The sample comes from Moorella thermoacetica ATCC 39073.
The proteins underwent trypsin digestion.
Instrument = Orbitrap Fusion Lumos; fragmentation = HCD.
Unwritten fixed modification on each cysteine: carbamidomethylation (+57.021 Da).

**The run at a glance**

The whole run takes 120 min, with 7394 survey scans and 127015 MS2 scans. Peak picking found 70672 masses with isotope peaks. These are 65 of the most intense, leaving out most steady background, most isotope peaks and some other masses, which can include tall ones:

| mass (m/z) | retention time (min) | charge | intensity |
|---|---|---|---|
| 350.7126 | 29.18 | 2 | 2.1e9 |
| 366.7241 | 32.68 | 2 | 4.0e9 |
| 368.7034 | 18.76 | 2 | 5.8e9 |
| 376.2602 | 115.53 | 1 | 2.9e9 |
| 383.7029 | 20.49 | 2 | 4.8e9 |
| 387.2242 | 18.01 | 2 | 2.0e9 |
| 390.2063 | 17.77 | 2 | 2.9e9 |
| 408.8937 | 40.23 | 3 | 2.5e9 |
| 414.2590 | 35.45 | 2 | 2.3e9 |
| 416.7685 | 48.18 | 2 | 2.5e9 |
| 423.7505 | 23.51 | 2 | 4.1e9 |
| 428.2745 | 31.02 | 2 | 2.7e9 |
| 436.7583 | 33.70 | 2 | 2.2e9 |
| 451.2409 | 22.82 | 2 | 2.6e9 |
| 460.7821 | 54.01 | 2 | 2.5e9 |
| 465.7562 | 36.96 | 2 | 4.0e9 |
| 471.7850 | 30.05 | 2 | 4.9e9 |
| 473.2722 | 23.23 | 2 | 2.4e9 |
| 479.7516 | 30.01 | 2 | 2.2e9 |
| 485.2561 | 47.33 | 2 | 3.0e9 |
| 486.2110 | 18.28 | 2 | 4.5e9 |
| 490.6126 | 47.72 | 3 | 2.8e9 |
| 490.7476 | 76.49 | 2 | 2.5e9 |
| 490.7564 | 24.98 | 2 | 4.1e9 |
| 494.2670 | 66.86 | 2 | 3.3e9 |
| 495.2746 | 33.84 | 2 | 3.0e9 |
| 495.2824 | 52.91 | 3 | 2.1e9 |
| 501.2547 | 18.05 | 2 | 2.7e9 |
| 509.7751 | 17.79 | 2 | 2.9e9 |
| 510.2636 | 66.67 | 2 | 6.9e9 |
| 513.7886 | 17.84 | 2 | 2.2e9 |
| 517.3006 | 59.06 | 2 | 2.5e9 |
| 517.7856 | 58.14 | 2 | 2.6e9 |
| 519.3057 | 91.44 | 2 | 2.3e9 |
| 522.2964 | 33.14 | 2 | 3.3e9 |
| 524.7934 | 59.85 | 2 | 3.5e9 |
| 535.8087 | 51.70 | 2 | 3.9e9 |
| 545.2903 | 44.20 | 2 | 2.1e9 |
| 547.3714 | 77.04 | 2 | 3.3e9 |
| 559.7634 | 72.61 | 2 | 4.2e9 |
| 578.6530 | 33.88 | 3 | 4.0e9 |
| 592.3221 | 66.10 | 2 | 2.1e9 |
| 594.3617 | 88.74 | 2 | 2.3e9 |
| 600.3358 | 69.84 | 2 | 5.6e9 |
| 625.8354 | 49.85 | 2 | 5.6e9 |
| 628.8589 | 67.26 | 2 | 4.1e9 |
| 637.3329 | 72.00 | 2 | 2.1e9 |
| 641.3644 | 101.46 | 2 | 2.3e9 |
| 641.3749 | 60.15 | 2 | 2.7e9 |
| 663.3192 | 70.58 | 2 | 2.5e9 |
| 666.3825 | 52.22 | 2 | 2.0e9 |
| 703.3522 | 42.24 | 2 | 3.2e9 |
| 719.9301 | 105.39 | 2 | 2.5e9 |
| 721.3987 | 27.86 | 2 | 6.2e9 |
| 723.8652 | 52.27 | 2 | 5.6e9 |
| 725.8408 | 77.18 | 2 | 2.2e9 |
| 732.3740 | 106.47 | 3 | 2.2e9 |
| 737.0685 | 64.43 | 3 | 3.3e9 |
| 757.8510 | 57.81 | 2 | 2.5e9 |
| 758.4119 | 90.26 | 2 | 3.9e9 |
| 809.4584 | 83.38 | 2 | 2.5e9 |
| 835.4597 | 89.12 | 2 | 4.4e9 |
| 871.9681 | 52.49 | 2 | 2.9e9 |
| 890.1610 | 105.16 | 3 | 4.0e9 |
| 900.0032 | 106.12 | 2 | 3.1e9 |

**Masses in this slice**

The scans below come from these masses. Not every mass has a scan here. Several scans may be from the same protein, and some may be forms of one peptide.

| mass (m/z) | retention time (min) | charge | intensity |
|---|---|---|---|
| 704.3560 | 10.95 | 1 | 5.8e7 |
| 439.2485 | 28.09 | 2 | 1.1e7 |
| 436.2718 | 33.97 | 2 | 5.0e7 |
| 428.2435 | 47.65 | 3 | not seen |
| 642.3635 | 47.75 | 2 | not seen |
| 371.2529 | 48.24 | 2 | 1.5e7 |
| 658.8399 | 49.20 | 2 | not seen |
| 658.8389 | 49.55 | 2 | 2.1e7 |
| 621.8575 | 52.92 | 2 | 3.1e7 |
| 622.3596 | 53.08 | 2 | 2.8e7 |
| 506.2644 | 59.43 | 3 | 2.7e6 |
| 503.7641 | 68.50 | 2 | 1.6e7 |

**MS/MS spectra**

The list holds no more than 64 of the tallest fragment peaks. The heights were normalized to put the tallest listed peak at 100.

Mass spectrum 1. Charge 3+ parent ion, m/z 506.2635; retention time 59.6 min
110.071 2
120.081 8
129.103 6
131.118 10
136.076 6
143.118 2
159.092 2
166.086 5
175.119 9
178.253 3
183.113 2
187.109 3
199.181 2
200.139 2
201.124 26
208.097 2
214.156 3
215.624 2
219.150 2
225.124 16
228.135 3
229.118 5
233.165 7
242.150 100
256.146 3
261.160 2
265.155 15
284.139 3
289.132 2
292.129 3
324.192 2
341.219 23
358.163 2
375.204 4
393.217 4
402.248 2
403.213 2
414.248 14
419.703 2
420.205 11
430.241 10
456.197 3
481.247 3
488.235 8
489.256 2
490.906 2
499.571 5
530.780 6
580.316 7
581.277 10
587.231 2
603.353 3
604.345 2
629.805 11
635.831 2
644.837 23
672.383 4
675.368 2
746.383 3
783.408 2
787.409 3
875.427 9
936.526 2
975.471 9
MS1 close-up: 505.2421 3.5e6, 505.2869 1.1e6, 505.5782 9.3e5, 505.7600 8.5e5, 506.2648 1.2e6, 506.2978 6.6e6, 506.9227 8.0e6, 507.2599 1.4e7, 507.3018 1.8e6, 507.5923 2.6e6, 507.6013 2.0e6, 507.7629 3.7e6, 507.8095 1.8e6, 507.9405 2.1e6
Sequence: DIEVVFERDPAAR
Estimated probability: 0.99
Alternatives: none found
From: Serine acetyltransferase (Moth_2485, Q2RFM2)
Peak assignments:
110.071 2 ?
120.081 8 Imm-F
129.103 6 ?
131.118 10 ?
136.076 6 ?
143.118 2 ?
159.092 2 ?
166.086 5 ?
175.119 9 y1+
178.253 3 ?
183.113 2 ?
187.109 3 ?
199.181 2 ?
200.139 2 ?
201.124 26 a2+
208.097 2 ?
214.156 3 ?
215.624 2 ?
219.150 2 ?
225.124 16 ?
228.135 3 ?
229.118 5 b2+
233.165 7 ?
242.150 100 ?
256.146 3 ?
261.160 2 ?
265.155 15 ?
284.139 3 ?
289.132 2 ?
292.129 3 ?
324.192 2 ?
341.219 23 ?
358.163 2 b3+
375.204 4 ?
393.217 4 ?
402.248 2 ?
403.213 2 ?
414.248 14 y4+
419.703 2 ?
420.205 11 ?
430.241 10 ?
456.197 3 ?
481.247 3 y8++
488.235 8 ?
489.256 2 ?
490.906 2 ?
499.571 5 ?
530.780 6 y9++
580.316 7 y10++
581.277 10 ?
587.231 2 ?
603.353 3 ?
604.345 2 ?
629.805 11 ?
635.831 2 y11-H2O++
644.837 23 y11++
672.383 4 ?
675.368 2 ?
746.383 3 ?
783.408 2 ?
787.409 3 ?
875.427 9 ?
936.526 2 ?
975.471 9 ?
Probably mixed in: FLPWGMDGGKPGTR/3 at m/z 506.92, with 261.160 -> b2+, 430.241 -> y4+, 672.383 -> y7+, 787.409 -> y8+, 975.471 -> y10+

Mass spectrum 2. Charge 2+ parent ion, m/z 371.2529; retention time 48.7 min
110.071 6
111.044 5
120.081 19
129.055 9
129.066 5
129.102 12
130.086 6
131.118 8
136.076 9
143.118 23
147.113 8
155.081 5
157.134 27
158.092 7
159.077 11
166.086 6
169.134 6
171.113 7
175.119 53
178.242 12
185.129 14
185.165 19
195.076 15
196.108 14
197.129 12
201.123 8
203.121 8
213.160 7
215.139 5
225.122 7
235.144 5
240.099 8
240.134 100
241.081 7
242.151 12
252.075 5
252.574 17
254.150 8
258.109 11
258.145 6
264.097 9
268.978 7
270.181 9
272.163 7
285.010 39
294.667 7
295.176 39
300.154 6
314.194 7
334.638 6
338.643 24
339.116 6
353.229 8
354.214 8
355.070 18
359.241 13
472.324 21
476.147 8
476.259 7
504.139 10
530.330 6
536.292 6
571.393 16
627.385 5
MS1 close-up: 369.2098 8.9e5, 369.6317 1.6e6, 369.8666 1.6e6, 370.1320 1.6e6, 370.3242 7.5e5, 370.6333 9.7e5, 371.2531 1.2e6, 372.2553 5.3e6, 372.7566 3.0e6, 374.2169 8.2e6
Sequence: GLVLLAR
Estimated probability: 0.45
Alternatives: GIVLLAR (prob. 0.45)
From: Serine acetyltransferase (Moth_2485, Q2RFM2)
Peak assignments, assuming the first:
110.071 6 ?
111.044 5 ?
120.081 19 ?
129.055 9 ?
129.066 5 ?
129.102 12 ?
130.086 6 ?
131.118 8 ?
136.076 9 ?
143.118 23 a2+
147.113 8 ?
155.081 5 ?
157.134 27 ?
158.092 7 y1-NH3+
159.077 11 ?
166.086 6 ?
169.134 6 ?
171.113 7 b2+
175.119 53 y1+
178.242 12 ?
185.129 14 ?
185.165 19 ?
195.076 15 ?
196.108 14 ?
197.129 12 ?
201.123 8 ?
203.121 8 ?
213.160 7 ?
215.139 5 ?
225.122 7 ?
235.144 5 ?
240.099 8 ?
240.134 100 ?
241.081 7 ?
242.151 12 ?
252.075 5 ?
252.574 17 ?
254.150 8 ?
258.109 11 ?
258.145 6 ?
264.097 9 ?
268.978 7 ?
270.181 9 b3+
272.163 7 ?
285.010 39 ?
294.667 7 ?
295.176 39 ?
300.154 6 ?
314.194 7 ?
334.638 6 ?
338.643 24 ?
339.116 6 ?
353.229 8 ?
354.214 8 ?
355.070 18 ?
359.241 13 y3+
472.324 21 y4+
476.147 8 ?
476.259 7 ?
504.139 10 ?
530.330 6 ?
536.292 6 ?
571.393 16 y5+
627.385 5 ?

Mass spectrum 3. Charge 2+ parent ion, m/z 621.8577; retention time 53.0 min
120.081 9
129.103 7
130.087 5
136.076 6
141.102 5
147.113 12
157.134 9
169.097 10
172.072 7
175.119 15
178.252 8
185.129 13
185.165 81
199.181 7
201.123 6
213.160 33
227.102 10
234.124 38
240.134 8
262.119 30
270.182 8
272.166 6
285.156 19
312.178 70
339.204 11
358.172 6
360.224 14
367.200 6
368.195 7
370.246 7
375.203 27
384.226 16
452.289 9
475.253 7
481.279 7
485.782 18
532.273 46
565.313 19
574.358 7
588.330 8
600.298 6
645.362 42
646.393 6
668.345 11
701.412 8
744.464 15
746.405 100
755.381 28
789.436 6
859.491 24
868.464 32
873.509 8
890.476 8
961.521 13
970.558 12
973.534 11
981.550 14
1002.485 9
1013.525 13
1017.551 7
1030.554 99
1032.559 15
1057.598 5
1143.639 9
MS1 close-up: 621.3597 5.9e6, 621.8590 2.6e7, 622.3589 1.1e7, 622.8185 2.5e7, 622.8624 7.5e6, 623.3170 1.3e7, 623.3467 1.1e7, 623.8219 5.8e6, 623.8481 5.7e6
Sequence: VLGNITIGDNVK
Estimated probability: 0.99
Alternatives: none found
From: Serine acetyltransferase (Moth_2485, Q2RFM2)
Peak assignments:
120.081 9 ?
129.103 7 y1-H2O+
130.087 5 y1-NH3+
136.076 6 ?
141.102 5 ?
147.113 12 y1+
157.134 9 ?
169.097 10 ?
172.072 7 GN internal
175.119 15 ?
178.252 8 ?
185.129 13 ?
185.165 81 a2+
199.181 7 ?
201.123 6 ?
213.160 33 b2+
227.102 10 ?
234.124 38 ?
240.134 8 ?
262.119 30 ?
270.182 8 b3+
272.166 6 ?
285.156 19 LGN internal
312.178 70 ?
339.204 11 ?
358.172 6 ?
360.224 14 y3+
367.200 6 b4-NH3+
368.195 7 ?
370.246 7 ?
375.203 27 ?
384.226 16 b4+
452.289 9 ?
475.253 7 y4+
481.279 7 ?
485.782 18 ?
532.273 46 y5+
565.313 19 ?
574.358 7 ?
588.330 8 ?
600.298 6 ?
645.362 42 y6+
646.393 6 ?
668.345 11 ?
701.412 8 ?
744.464 15 ?
746.405 100 y7+
755.381 28 ?
789.436 6 ?
859.491 24 y8+
868.464 32 ?
873.509 8 ?
890.476 8 ?
961.521 13 ?
970.558 12 ?
973.534 11 y9+
981.550 14 ?
1002.485 9 ?
1013.525 13 y10-NH3+
1017.551 7 ?
1030.554 99 y10+
1032.559 15 ?
1057.598 5 ?
1143.639 9 y11+

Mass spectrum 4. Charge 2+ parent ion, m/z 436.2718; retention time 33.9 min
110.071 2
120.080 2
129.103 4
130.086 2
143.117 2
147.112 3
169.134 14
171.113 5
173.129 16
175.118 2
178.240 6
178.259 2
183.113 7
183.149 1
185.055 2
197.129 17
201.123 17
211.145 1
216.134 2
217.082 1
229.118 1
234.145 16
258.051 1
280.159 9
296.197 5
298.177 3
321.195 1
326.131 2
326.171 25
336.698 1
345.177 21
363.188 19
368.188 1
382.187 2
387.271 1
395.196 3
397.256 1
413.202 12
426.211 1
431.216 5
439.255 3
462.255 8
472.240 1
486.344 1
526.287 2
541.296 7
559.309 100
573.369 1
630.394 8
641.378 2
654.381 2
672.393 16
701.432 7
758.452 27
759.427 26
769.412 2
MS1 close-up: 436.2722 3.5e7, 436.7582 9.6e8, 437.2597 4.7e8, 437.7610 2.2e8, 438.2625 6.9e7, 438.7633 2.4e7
Sequence: IGAGSVVLR
Estimated probability: 0.90
Alternatives: none found
From: Serine acetyltransferase (Moth_2485, Q2RFM2)
Peak assignments:
110.071 2 ?
120.080 2 ?
129.103 4 ?
130.086 2 ?
143.117 2 a2+
147.112 3 ?
169.134 14 ?
171.113 5 b2+
173.129 16 ?
175.118 2 y1+
178.240 6 ?
178.259 2 ?
183.113 7 ?
183.149 1 ?
185.055 2 ?
197.129 17 ?
201.123 17 ?
211.145 1 ?
216.134 2 ?
217.082 1 ?
229.118 1 ?
234.145 16 ?
258.051 1 ?
280.159 9 ?
296.197 5 ?
298.177 3 ?
321.195 1 ?
326.131 2 ?
326.171 25 ?
336.698 1 ?
345.177 21 ?
363.188 19 ?
368.188 1 b5-H2O+
382.187 2 ?
387.271 1 y3+
395.196 3 ?
397.256 1 ?
413.202 12 ?
426.211 1 ?
431.216 5 ?
439.255 3 ?
462.255 8 ?
472.240 1 ?
486.344 1 y4+
526.287 2 ?
541.296 7 ?
559.309 100 ?
573.369 1 y5+
630.394 8 y6+
641.378 2 ?
654.381 2 ?
672.393 16 ?
701.432 7 y7+
758.452 27 y8+
759.427 26 ?
769.412 2 ?
Probably mixed in: ISIPVESK/2 at m/z 436.76, with 147.112 -> y1+, 201.123 -> b2+, 234.145 -> y2+, 363.188 -> y3+, 462.255 -> y4+, 559.309 -> y5+, 672.393 -> y6+, 759.427 -> y7+

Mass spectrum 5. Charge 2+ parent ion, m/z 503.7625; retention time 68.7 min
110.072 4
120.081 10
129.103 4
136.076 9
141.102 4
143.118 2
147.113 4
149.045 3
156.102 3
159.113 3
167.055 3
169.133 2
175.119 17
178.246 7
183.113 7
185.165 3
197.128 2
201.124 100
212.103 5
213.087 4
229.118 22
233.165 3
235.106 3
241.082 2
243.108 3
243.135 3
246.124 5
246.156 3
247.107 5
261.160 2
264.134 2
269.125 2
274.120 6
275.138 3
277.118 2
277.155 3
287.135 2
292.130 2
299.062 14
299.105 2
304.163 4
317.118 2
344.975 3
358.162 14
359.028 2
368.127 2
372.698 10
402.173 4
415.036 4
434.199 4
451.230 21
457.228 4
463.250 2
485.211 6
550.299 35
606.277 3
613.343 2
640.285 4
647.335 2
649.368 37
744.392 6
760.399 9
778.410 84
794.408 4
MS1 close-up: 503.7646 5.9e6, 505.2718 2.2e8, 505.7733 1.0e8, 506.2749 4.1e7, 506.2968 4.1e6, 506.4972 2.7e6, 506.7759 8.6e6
Against scan 1, this peptide measures about 510.26 Da lighter. The peaks in common include that scan's b2+, b3+ and y1+.
Sequence: DIEVVFER
Estimated probability: 0.99
Alternatives: none found
From: Serine acetyltransferase (Moth_2485, Q2RFM2)
Peak assignments:
110.072 4 ?
120.081 10 Imm-F
129.103 4 ?
136.076 9 ?
141.102 4 ?
143.118 2 ?
147.113 4 ?
149.045 3 ?
156.102 3 ?
159.113 3 ?
167.055 3 ?
169.133 2 ?
175.119 17 y1+
178.246 7 ?
183.113 7 ?
185.165 3 ?
197.128 2 ?
201.124 100 a2+
212.103 5 ?
213.087 4 ?
229.118 22 b2+
233.165 3 ?
235.106 3 ?
241.082 2 ?
243.108 3 ?
243.135 3 IE internal
246.124 5 ?
246.156 3 ?
247.107 5 ?
261.160 2 ?
264.134 2 ?
269.125 2 ?
274.120 6 ?
275.138 3 ?
277.118 2 FE internal
277.155 3 ?
287.135 2 y2-NH3+
292.130 2 ?
299.062 14 ?
299.105 2 ?
304.163 4 y2+
317.118 2 ?
344.975 3 ?
358.162 14 b3+
359.028 2 ?
368.127 2 ?
372.698 10 ?
402.173 4 ?
415.036 4 ?
434.199 4 y3-NH3+
451.230 21 y3+
457.228 4 b4+
463.250 2 ?
485.211 6 ?
550.299 35 y4+
606.277 3 ?
613.343 2 ?
640.285 4 ?
647.335 2 ?
649.368 37 y5+
744.392 6 ?
760.399 9 y6-H2O+
778.410 84 y6+
794.408 4 ?

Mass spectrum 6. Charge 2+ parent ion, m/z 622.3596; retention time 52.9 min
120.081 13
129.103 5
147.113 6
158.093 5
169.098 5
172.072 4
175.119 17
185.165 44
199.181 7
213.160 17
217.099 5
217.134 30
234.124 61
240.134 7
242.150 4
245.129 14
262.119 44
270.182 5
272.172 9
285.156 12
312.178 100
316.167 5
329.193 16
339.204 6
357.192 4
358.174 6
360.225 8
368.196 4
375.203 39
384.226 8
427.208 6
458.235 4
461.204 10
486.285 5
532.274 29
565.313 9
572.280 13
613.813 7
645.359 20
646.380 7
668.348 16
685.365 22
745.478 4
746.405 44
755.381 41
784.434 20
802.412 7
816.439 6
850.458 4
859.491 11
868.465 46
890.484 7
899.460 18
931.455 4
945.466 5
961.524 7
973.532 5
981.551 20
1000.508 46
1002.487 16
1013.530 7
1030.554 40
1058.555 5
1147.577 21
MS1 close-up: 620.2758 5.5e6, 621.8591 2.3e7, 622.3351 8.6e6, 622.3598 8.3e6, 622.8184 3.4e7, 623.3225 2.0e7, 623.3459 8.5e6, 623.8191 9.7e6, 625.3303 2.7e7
Sequence: VLGNITIGDNVK via the M+1 peak
Estimated probability: 0.99
Alternatives: none found
From: Serine acetyltransferase (Moth_2485, Q2RFM2)
Peak assignments:
120.081 13 ?
129.103 5 y1-H2O+
147.113 6 y1+
158.093 5 ?
169.098 5 ?
172.072 4 ?
175.119 17 ?
185.165 44 a2+
199.181 7 ?
213.160 17 b2+
217.099 5 ?
217.134 30 ?
234.124 61 ?
240.134 7 ?
242.150 4 ?
245.129 14 ?
262.119 44 ?
270.182 5 b3+
272.172 9 ?
285.156 12 LGN internal
312.178 100 ?
316.167 5 ?
329.193 16 ?
339.204 6 ?
357.192 4 ?
358.174 6 ?
360.225 8 y3+
368.196 4 ?
375.203 39 ?
384.226 8 b4+
427.208 6 ?
458.235 4 ?
461.204 10 ?
486.285 5 ?
532.274 29 y5+
565.313 9 ?
572.280 13 ?
613.813 7 ?
645.359 20 y6+
646.380 7 ?
668.348 16 ?
685.365 22 ?
745.478 4 ?
746.405 44 y7+
755.381 41 ?
784.434 20 ?
802.412 7 ?
816.439 6 ?
850.458 4 ?
859.491 11 y8+
868.465 46 ?
890.484 7 ?
899.460 18 ?
931.455 4 ?
945.466 5 ?
961.524 7 ?
973.532 5 y9+
981.551 20 ?
1000.508 46 ?
1002.487 16 ?
1013.530 7 y10-NH3+
1030.554 40 y10+
1058.555 5 ?
1147.577 21 ?

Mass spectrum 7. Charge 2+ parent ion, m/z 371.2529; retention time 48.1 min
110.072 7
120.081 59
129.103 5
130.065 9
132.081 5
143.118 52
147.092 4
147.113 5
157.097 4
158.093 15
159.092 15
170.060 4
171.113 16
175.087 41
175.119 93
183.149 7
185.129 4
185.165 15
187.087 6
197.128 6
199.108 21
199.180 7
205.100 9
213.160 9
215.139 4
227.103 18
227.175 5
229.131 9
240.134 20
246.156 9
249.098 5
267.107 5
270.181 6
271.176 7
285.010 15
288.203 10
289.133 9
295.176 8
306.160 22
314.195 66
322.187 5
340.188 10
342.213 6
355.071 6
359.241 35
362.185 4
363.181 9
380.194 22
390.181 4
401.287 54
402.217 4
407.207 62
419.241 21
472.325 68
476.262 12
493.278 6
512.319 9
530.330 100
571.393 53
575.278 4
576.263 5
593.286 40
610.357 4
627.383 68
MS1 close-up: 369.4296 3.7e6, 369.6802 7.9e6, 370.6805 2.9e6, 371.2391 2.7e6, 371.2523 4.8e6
Sequence: GLVLLAR
Estimated probability: 0.50
Alternatives: GIVLLAR (prob. 0.50)
From: Serine acetyltransferase (Moth_2485, Q2RFM2)
Peak assignments, assuming the first:
110.072 7 ?
120.081 59 ?
129.103 5 ?
130.065 9 ?
132.081 5 ?
143.118 52 a2+
147.092 4 ?
147.113 5 ?
157.097 4 ?
158.093 15 y1-NH3+
159.092 15 ?
170.060 4 ?
171.113 16 b2+
175.087 41 ?
175.119 93 y1+
183.149 7 ?
185.129 4 ?
185.165 15 ?
187.087 6 ?
197.128 6 ?
199.108 21 ?
199.180 7 ?
205.100 9 ?
213.160 9 ?
215.139 4 ?
227.103 18 ?
227.175 5 ?
229.131 9 y2-NH3+
240.134 20 ?
246.156 9 y2+
249.098 5 ?
267.107 5 ?
270.181 6 b3+
271.176 7 ?
285.010 15 ?
288.203 10 ?
289.133 9 ?
295.176 8 ?
306.160 22 ?
314.195 66 ?
322.187 5 ?
340.188 10 ?
342.213 6 y3-NH3+
355.071 6 ?
359.241 35 y3+
362.185 4 ?
363.181 9 ?
380.194 22 ?
390.181 4 ?
401.287 54 ?
402.217 4 ?
407.207 62 ?
419.241 21 ?
472.325 68 y4+
476.262 12 ?
493.278 6 ?
512.319 9 ?
530.330 100 ?
571.393 53 y5+
575.278 4 ?
576.263 5 ?
593.286 40 ?
610.357 4 ?
627.383 68 ?

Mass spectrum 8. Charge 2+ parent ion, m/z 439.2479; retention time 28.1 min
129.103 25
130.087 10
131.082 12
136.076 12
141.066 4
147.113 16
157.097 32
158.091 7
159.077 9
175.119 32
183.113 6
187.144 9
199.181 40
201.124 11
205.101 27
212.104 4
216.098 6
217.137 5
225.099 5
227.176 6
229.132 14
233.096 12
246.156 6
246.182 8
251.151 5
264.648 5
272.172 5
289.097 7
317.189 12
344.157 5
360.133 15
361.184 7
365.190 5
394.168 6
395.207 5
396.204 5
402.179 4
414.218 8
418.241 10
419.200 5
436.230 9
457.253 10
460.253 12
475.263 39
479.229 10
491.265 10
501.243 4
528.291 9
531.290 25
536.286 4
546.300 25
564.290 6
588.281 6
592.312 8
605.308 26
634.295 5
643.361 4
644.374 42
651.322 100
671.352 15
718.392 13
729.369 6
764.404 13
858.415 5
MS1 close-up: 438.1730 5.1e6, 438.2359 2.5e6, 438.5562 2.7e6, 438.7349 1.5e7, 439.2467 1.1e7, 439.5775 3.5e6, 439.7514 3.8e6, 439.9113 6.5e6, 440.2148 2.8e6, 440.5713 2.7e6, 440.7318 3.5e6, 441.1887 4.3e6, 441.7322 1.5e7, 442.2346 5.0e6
Sequence: LISQFNR
Estimated probability: 0.98
Alternatives: none found
From: Serine acetyltransferase (Moth_2485, Q2RFM2)
Peak assignments:
129.103 25 ?
130.087 10 ?
131.082 12 ?
136.076 12 ?
141.066 4 ?
147.113 16 ?
157.097 32 ?
158.091 7 y1-NH3+
159.077 9 ?
175.119 32 y1+
183.113 6 ?
187.144 9 ?
199.181 40 a2+
201.124 11 ?
205.101 27 ?
212.104 4 ?
216.098 6 ?
217.137 5 ?
225.099 5 ?
227.176 6 b2+
229.132 14 ?
233.096 12 ?
246.156 6 ?
246.182 8 ?
251.151 5 ?
264.648 5 ?
272.172 5 ?
289.097 7 ?
317.189 12 ?
344.157 5 ?
360.133 15 ?
361.184 7 ?
365.190 5 ?
394.168 6 ?
395.207 5 ?
396.204 5 ?
402.179 4 ?
414.218 8 ?
418.241 10 ?
419.200 5 y3-NH3+
436.230 9 y3+
457.253 10 ?
460.253 12 ?
475.263 39 ?
479.229 10 ?
491.265 10 ?
501.243 4 ?
528.291 9 ?
531.290 25 ?
536.286 4 ?
546.300 25 ?
564.290 6 y4+
588.281 6 ?
592.312 8 ?
605.308 26 ?
634.295 5 y5-NH3+
643.361 4 ?
644.374 42 ?
651.322 100 y5+
671.352 15 ?
718.392 13 ?
729.369 6 ?
764.404 13 y6+
858.415 5 ?
Probably mixed in: YLHSLGVAGTAAR/3 at m/z 439.24, with 246.156 -> y2+, 414.218 -> b3+, 418.241 -> y4+, 475.263 -> y5+, 501.243 -> b4+, 546.300 -> y6+, 671.352 -> b6+

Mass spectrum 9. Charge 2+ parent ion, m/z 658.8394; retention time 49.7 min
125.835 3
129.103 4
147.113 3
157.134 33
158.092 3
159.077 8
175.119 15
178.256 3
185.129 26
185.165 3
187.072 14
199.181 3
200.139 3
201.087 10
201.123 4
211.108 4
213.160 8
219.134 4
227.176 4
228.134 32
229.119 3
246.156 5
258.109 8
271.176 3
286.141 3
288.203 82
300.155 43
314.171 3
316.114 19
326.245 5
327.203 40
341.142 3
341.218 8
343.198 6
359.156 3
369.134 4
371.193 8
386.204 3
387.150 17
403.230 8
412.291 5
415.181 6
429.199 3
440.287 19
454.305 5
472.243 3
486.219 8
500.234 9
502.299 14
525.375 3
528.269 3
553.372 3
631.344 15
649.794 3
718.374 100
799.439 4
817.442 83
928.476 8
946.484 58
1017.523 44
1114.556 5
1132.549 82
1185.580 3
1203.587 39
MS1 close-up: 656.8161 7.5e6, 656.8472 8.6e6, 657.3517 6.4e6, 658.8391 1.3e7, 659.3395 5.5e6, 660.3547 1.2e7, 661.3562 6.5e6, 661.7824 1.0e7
Sequence: IADAEVSEVDLR
Estimated probability: 0.99
Alternatives: none found
From: Serine acetyltransferase (Moth_2485, Q2RFM2)
Peak assignments:
125.835 3 ?
129.103 4 ?
147.113 3 ?
157.134 33 a2+
158.092 3 y1-NH3+
159.077 8 AD-CO internal
175.119 15 y1+
178.256 3 ?
185.129 26 b2+
185.165 3 ?
187.072 14 AD internal
199.181 3 ?
200.139 3 ?
201.087 10 AE internal
201.123 4 EV-CO internal
211.108 4 EV-H2O internal
213.160 8 ?
219.134 4 ?
227.176 4 ?
228.134 32 ?
229.119 3 EV internal
246.156 5 ?
258.109 8 ADA internal
271.176 3 y2-NH3+
286.141 3 ?
288.203 82 y2+
300.155 43 b3+
314.171 3 ?
316.114 19 DAE internal
326.245 5 ?
327.203 40 ?
341.142 3 ?
341.218 8 ?
343.198 6 a4+
359.156 3 ?
369.134 4 ?
371.193 8 b4+
386.204 3 y3-NH3+
387.150 17 ADAE internal
403.230 8 y3+
412.291 5 ?
415.181 6 DAEV internal
429.199 3 ?
440.287 19 ?
454.305 5 ?
472.243 3 a5+
486.219 8 ?
500.234 9 b5+
502.299 14 y4+
525.375 3 ?
528.269 3 ?
553.372 3 ?
631.344 15 y5+
649.794 3 ?
718.374 100 y6+
799.439 4 ?
817.442 83 y7+
928.476 8 y8-H2O+
946.484 58 y8+
1017.523 44 y9+
1114.556 5 ?
1132.549 82 y10+
1185.580 3 y11-H2O+
1203.587 39 y11+

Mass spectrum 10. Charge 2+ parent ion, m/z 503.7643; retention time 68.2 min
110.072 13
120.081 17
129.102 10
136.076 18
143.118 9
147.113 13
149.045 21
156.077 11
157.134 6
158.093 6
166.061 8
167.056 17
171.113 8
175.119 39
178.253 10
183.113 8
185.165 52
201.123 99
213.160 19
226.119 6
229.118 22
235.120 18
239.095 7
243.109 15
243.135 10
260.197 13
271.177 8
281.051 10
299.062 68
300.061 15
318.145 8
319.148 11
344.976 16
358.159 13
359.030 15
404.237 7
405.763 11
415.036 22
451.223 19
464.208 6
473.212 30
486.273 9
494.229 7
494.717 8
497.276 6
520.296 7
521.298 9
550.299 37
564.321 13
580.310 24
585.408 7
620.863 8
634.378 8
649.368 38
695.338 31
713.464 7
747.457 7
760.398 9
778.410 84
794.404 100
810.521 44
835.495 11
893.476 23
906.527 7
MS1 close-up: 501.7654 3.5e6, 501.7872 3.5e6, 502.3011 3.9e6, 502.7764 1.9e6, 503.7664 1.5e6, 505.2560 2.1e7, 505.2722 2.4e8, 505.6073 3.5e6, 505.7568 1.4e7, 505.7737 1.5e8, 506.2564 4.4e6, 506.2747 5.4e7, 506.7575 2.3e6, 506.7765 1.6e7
The same precursor as scan 5 and at about the same time. Recurring here: that scan's b2+, b3+, y1+, y4+, y5+ and y6+.
Sequence: DIEVVFER
Estimated probability: 0.99
Alternatives: none found
From: Serine acetyltransferase (Moth_2485, Q2RFM2)
Peak assignments:
110.072 13 ?
120.081 17 Imm-F
129.102 10 ?
136.076 18 ?
143.118 9 ?
147.113 13 ?
149.045 21 ?
156.077 11 ?
157.134 6 ?
158.093 6 y1-NH3+
166.061 8 ?
167.056 17 ?
171.113 8 ?
175.119 39 y1+
178.253 10 ?
183.113 8 ?
185.165 52 ?
201.123 99 a2+
213.160 19 ?
226.119 6 ?
229.118 22 b2+
235.120 18 ?
239.095 7 ?
243.109 15 ?
243.135 10 ?
260.197 13 ?
271.177 8 ?
281.051 10 ?
299.062 68 ?
300.061 15 ?
318.145 8 ?
319.148 11 ?
344.976 16 ?
358.159 13 b3+
359.030 15 ?
404.237 7 ?
405.763 11 ?
415.036 22 ?
451.223 19 ?
464.208 6 ?
473.212 30 ?
486.273 9 ?
494.229 7 ?
494.717 8 ?
497.276 6 ?
520.296 7 ?
521.298 9 ?
550.299 37 y4+
564.321 13 ?
580.310 24 ?
585.408 7 ?
620.863 8 ?
634.378 8 ?
649.368 38 y5+
695.338 31 ?
713.464 7 ?
747.457 7 ?
760.398 9 y6-H2O+
778.410 84 y6+
794.404 100 ?
810.521 44 ?
835.495 11 ?
893.476 23 ?
906.527 7 ?

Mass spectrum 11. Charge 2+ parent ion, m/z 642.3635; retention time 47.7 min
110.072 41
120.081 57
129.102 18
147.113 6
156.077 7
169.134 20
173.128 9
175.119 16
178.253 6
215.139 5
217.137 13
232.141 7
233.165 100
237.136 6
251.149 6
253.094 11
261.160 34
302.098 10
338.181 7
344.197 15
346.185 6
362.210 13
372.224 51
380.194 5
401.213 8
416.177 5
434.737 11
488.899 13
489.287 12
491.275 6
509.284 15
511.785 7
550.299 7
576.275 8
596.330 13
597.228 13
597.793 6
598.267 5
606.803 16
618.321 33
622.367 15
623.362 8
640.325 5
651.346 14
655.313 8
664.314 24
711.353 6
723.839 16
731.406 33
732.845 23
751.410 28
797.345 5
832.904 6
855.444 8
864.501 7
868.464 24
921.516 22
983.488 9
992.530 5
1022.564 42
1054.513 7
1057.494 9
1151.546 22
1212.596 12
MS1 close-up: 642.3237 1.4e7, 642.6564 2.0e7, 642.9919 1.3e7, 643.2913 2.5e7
Sequence: FLTGIEIHPGAK via the M+1 peak
Estimated probability: 0.99
Alternatives: none found
From: Serine acetyltransferase (Moth_2485, Q2RFM2)
Peak assignments:
110.072 41 Imm-H
120.081 57 Imm-F
129.102 18 y1-H2O+
147.113 6 y1+
156.077 7 ?
169.134 20 ?
173.128 9 ?
175.119 16 ?
178.253 6 ?
215.139 5 LT internal
217.137 13 ?
232.141 7 ?
233.165 100 a2+
237.136 6 ?
251.149 6 IH internal
253.094 11 ?
261.160 34 b2+
302.098 10 ?
338.181 7 ?
344.197 15 b3-H2O+
346.185 6 ?
362.210 13 b3+
372.224 51 y4+
380.194 5 EIH internal
401.213 8 ?
416.177 5 ?
434.737 11 ?
488.899 13 ?
489.287 12 ?
491.275 6 ?
509.284 15 y5+
511.785 7 y10++
550.299 7 ?
576.275 8 ?
596.330 13 ?
597.228 13 ?
597.793 6 ?
598.267 5 ?
606.803 16 ?
618.321 33 ?
622.367 15 y6+
623.362 8 ?
640.325 5 ?
651.346 14 ?
655.313 8 ?
664.314 24 ?
711.353 6 ?
723.839 16 ?
731.406 33 ?
732.845 23 ?
751.410 28 y7+
797.345 5 ?
832.904 6 ?
855.444 8 ?
864.501 7 y8+
868.464 24 ?
921.516 22 y9+
983.488 9 ?
992.530 5 ?
1022.564 42 y10+
1054.513 7 ?
1057.494 9 ?
1151.546 22 ?
1212.596 12 ?

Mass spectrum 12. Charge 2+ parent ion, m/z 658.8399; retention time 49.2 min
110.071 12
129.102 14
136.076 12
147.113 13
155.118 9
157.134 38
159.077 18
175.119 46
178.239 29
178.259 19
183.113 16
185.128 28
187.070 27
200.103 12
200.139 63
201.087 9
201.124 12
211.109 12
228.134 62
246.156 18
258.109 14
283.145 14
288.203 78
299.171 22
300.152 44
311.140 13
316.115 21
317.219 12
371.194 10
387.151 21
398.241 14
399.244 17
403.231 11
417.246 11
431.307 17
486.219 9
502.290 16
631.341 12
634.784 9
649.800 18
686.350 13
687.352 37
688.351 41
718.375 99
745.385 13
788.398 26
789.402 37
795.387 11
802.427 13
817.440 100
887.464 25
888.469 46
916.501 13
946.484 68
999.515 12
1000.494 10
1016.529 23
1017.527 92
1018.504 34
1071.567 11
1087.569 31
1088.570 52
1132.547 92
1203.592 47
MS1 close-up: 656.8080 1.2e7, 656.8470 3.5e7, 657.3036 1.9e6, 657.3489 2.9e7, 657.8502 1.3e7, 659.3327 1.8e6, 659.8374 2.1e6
The same precursor as scan 9 and at about the same time. Recurring here: that scan's y3+, y5+, y6+, y7+, y8+, y9+, y10+ and y11+.
Sequence: IADAEVSEVDLR
Estimated probability: 0.99
Alternatives: none found
From: Serine acetyltransferase (Moth_2485, Q2RFM2)
Peak assignments:
110.071 12 ?
129.102 14 ?
136.076 12 ?
147.113 13 ?
155.118 9 ?
157.134 38 a2+
159.077 18 AD-CO internal
175.119 46 y1+
178.239 29 ?
178.259 19 ?
183.113 16 ?
185.128 28 b2+
187.070 27 AD internal
200.103 12 ?
200.139 63 ?
201.087 9 AE internal
201.124 12 ?
211.109 12 ?
228.134 62 ?
246.156 18 ?
258.109 14 ADA internal
283.145 14 ?
288.203 78 y2+
299.171 22 ?
300.152 44 b3+
311.140 13 ?
316.115 21 DAE internal
317.219 12 ?
371.194 10 b4+
387.151 21 ADAE internal
398.241 14 ?
399.244 17 ?
403.231 11 y3+
417.246 11 ?
431.307 17 ?
486.219 9 ?
502.290 16 ?
631.341 12 y5+
634.784 9 ?
649.800 18 ?
686.350 13 ?
687.352 37 ?
688.351 41 ?
718.375 99 y6+
745.385 13 ?
788.398 26 ?
789.402 37 ?
795.387 11 ?
802.427 13 ?
817.440 100 y7+
887.464 25 ?
888.469 46 ?
916.501 13 ?
946.484 68 y8+
999.515 12 y9-H2O+
1000.494 10 y9-NH3+
1016.529 23 ?
1017.527 92 y9+
1018.504 34 ?
1071.567 11 ?
1087.569 31 ?
1088.570 52 ?
1132.547 92 y10+
1203.592 47 y11+

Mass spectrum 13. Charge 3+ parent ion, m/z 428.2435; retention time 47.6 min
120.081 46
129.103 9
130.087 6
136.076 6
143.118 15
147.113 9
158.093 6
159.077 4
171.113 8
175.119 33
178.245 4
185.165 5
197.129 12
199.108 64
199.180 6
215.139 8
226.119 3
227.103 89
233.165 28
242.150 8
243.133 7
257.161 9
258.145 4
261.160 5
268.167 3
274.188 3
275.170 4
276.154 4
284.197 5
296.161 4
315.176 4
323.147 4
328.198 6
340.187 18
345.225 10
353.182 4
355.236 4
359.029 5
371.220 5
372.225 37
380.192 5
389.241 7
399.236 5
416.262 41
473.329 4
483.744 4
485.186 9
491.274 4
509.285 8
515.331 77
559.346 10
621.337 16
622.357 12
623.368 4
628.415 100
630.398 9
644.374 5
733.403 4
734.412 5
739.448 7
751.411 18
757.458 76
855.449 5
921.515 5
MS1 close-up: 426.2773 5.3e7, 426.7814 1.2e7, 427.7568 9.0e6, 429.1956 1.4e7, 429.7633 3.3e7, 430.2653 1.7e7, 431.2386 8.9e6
Sequence: FLTGIEIHPGAK
Estimated probability: 0.99
Alternatives: none found
From: Serine acetyltransferase (Moth_2485, Q2RFM2)
Peak assignments:
120.081 46 Imm-F
129.103 9 y1-H2O+
130.087 6 y1-NH3+
136.076 6 ?
143.118 15 ?
147.113 9 y1+
158.093 6 ?
159.077 4 ?
171.113 8 ?
175.119 33 ?
178.245 4 ?
185.165 5 ?
197.129 12 ?
199.108 64 ?
199.180 6 ?
215.139 8 ?
226.119 3 ?
227.103 89 ?
233.165 28 a2+
242.150 8 ?
243.133 7 ?
257.161 9 y3-H2O+
258.145 4 y3-NH3+
261.160 5 b2+
268.167 3 ?
274.188 3 ?
275.170 4 y3+
276.154 4 ?
284.197 5 ?
296.161 4 ?
315.176 4 ?
323.147 4 ?
328.198 6 ?
340.187 18 ?
345.225 10 ?
353.182 4 ?
355.236 4 ?
359.029 5 ?
371.220 5 ?
372.225 37 y4+
380.192 5 ?
389.241 7 ?
399.236 5 ?
416.262 41 ?
473.329 4 ?
483.744 4 ?
485.186 9 ?
491.274 4 ?
509.285 8 y5+
515.331 77 ?
559.346 10 ?
621.337 16 ?
622.357 12 ?
623.368 4 ?
628.415 100 ?
630.398 9 ?
644.374 5 ?
733.403 4 y7-H2O+
734.412 5 ?
739.448 7 ?
751.411 18 y7+
757.458 76 ?
855.449 5 ?
921.515 5 y9+

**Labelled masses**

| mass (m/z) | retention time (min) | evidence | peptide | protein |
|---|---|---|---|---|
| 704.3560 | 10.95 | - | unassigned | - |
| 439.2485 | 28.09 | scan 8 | LISQFNR | Serine acetyltransferase (Q2RFM2) |
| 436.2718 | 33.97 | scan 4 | IGAGSVVLR | Serine acetyltransferase (Q2RFM2) |
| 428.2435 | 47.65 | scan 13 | FLTGIEIHPGAK | Serine acetyltransferase (Q2RFM2) |
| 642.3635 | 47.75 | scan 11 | FLTGIEIHPGAK via the M+1 peak | Serine acetyltransferase (Q2RFM2) |
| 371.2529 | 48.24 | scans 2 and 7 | GLVLLAR (I or L uncertain) | Serine acetyltransferase (Q2RFM2) |
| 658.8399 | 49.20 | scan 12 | IADAEVSEVDLR | Serine acetyltransferase (Q2RFM2) |
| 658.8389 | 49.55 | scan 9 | IADAEVSEVDLR | Serine acetyltransferase (Q2RFM2) |
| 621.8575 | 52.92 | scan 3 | VLGNITIGDNVK | Serine acetyltransferase (Q2RFM2) |
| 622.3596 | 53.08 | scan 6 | VLGNITIGDNVK via the M+1 peak | Serine acetyltransferase (Q2RFM2) |
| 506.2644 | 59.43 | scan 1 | DIEVVFERDPAAR | Serine acetyltransferase (Q2RFM2) |
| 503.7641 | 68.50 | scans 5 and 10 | DIEVVFER | Serine acetyltransferase (Q2RFM2) |

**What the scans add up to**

- Scans 1, 2, 3, 4, 5, 6, 7, 8, 9, 10, 11, 12 and 13: 8 peptides of Serine acetyltransferase (Moth_2485, Q2RFM2). These scans cover residues 11-23, 51-76, 135-155 and 178-189 of its 241 residues.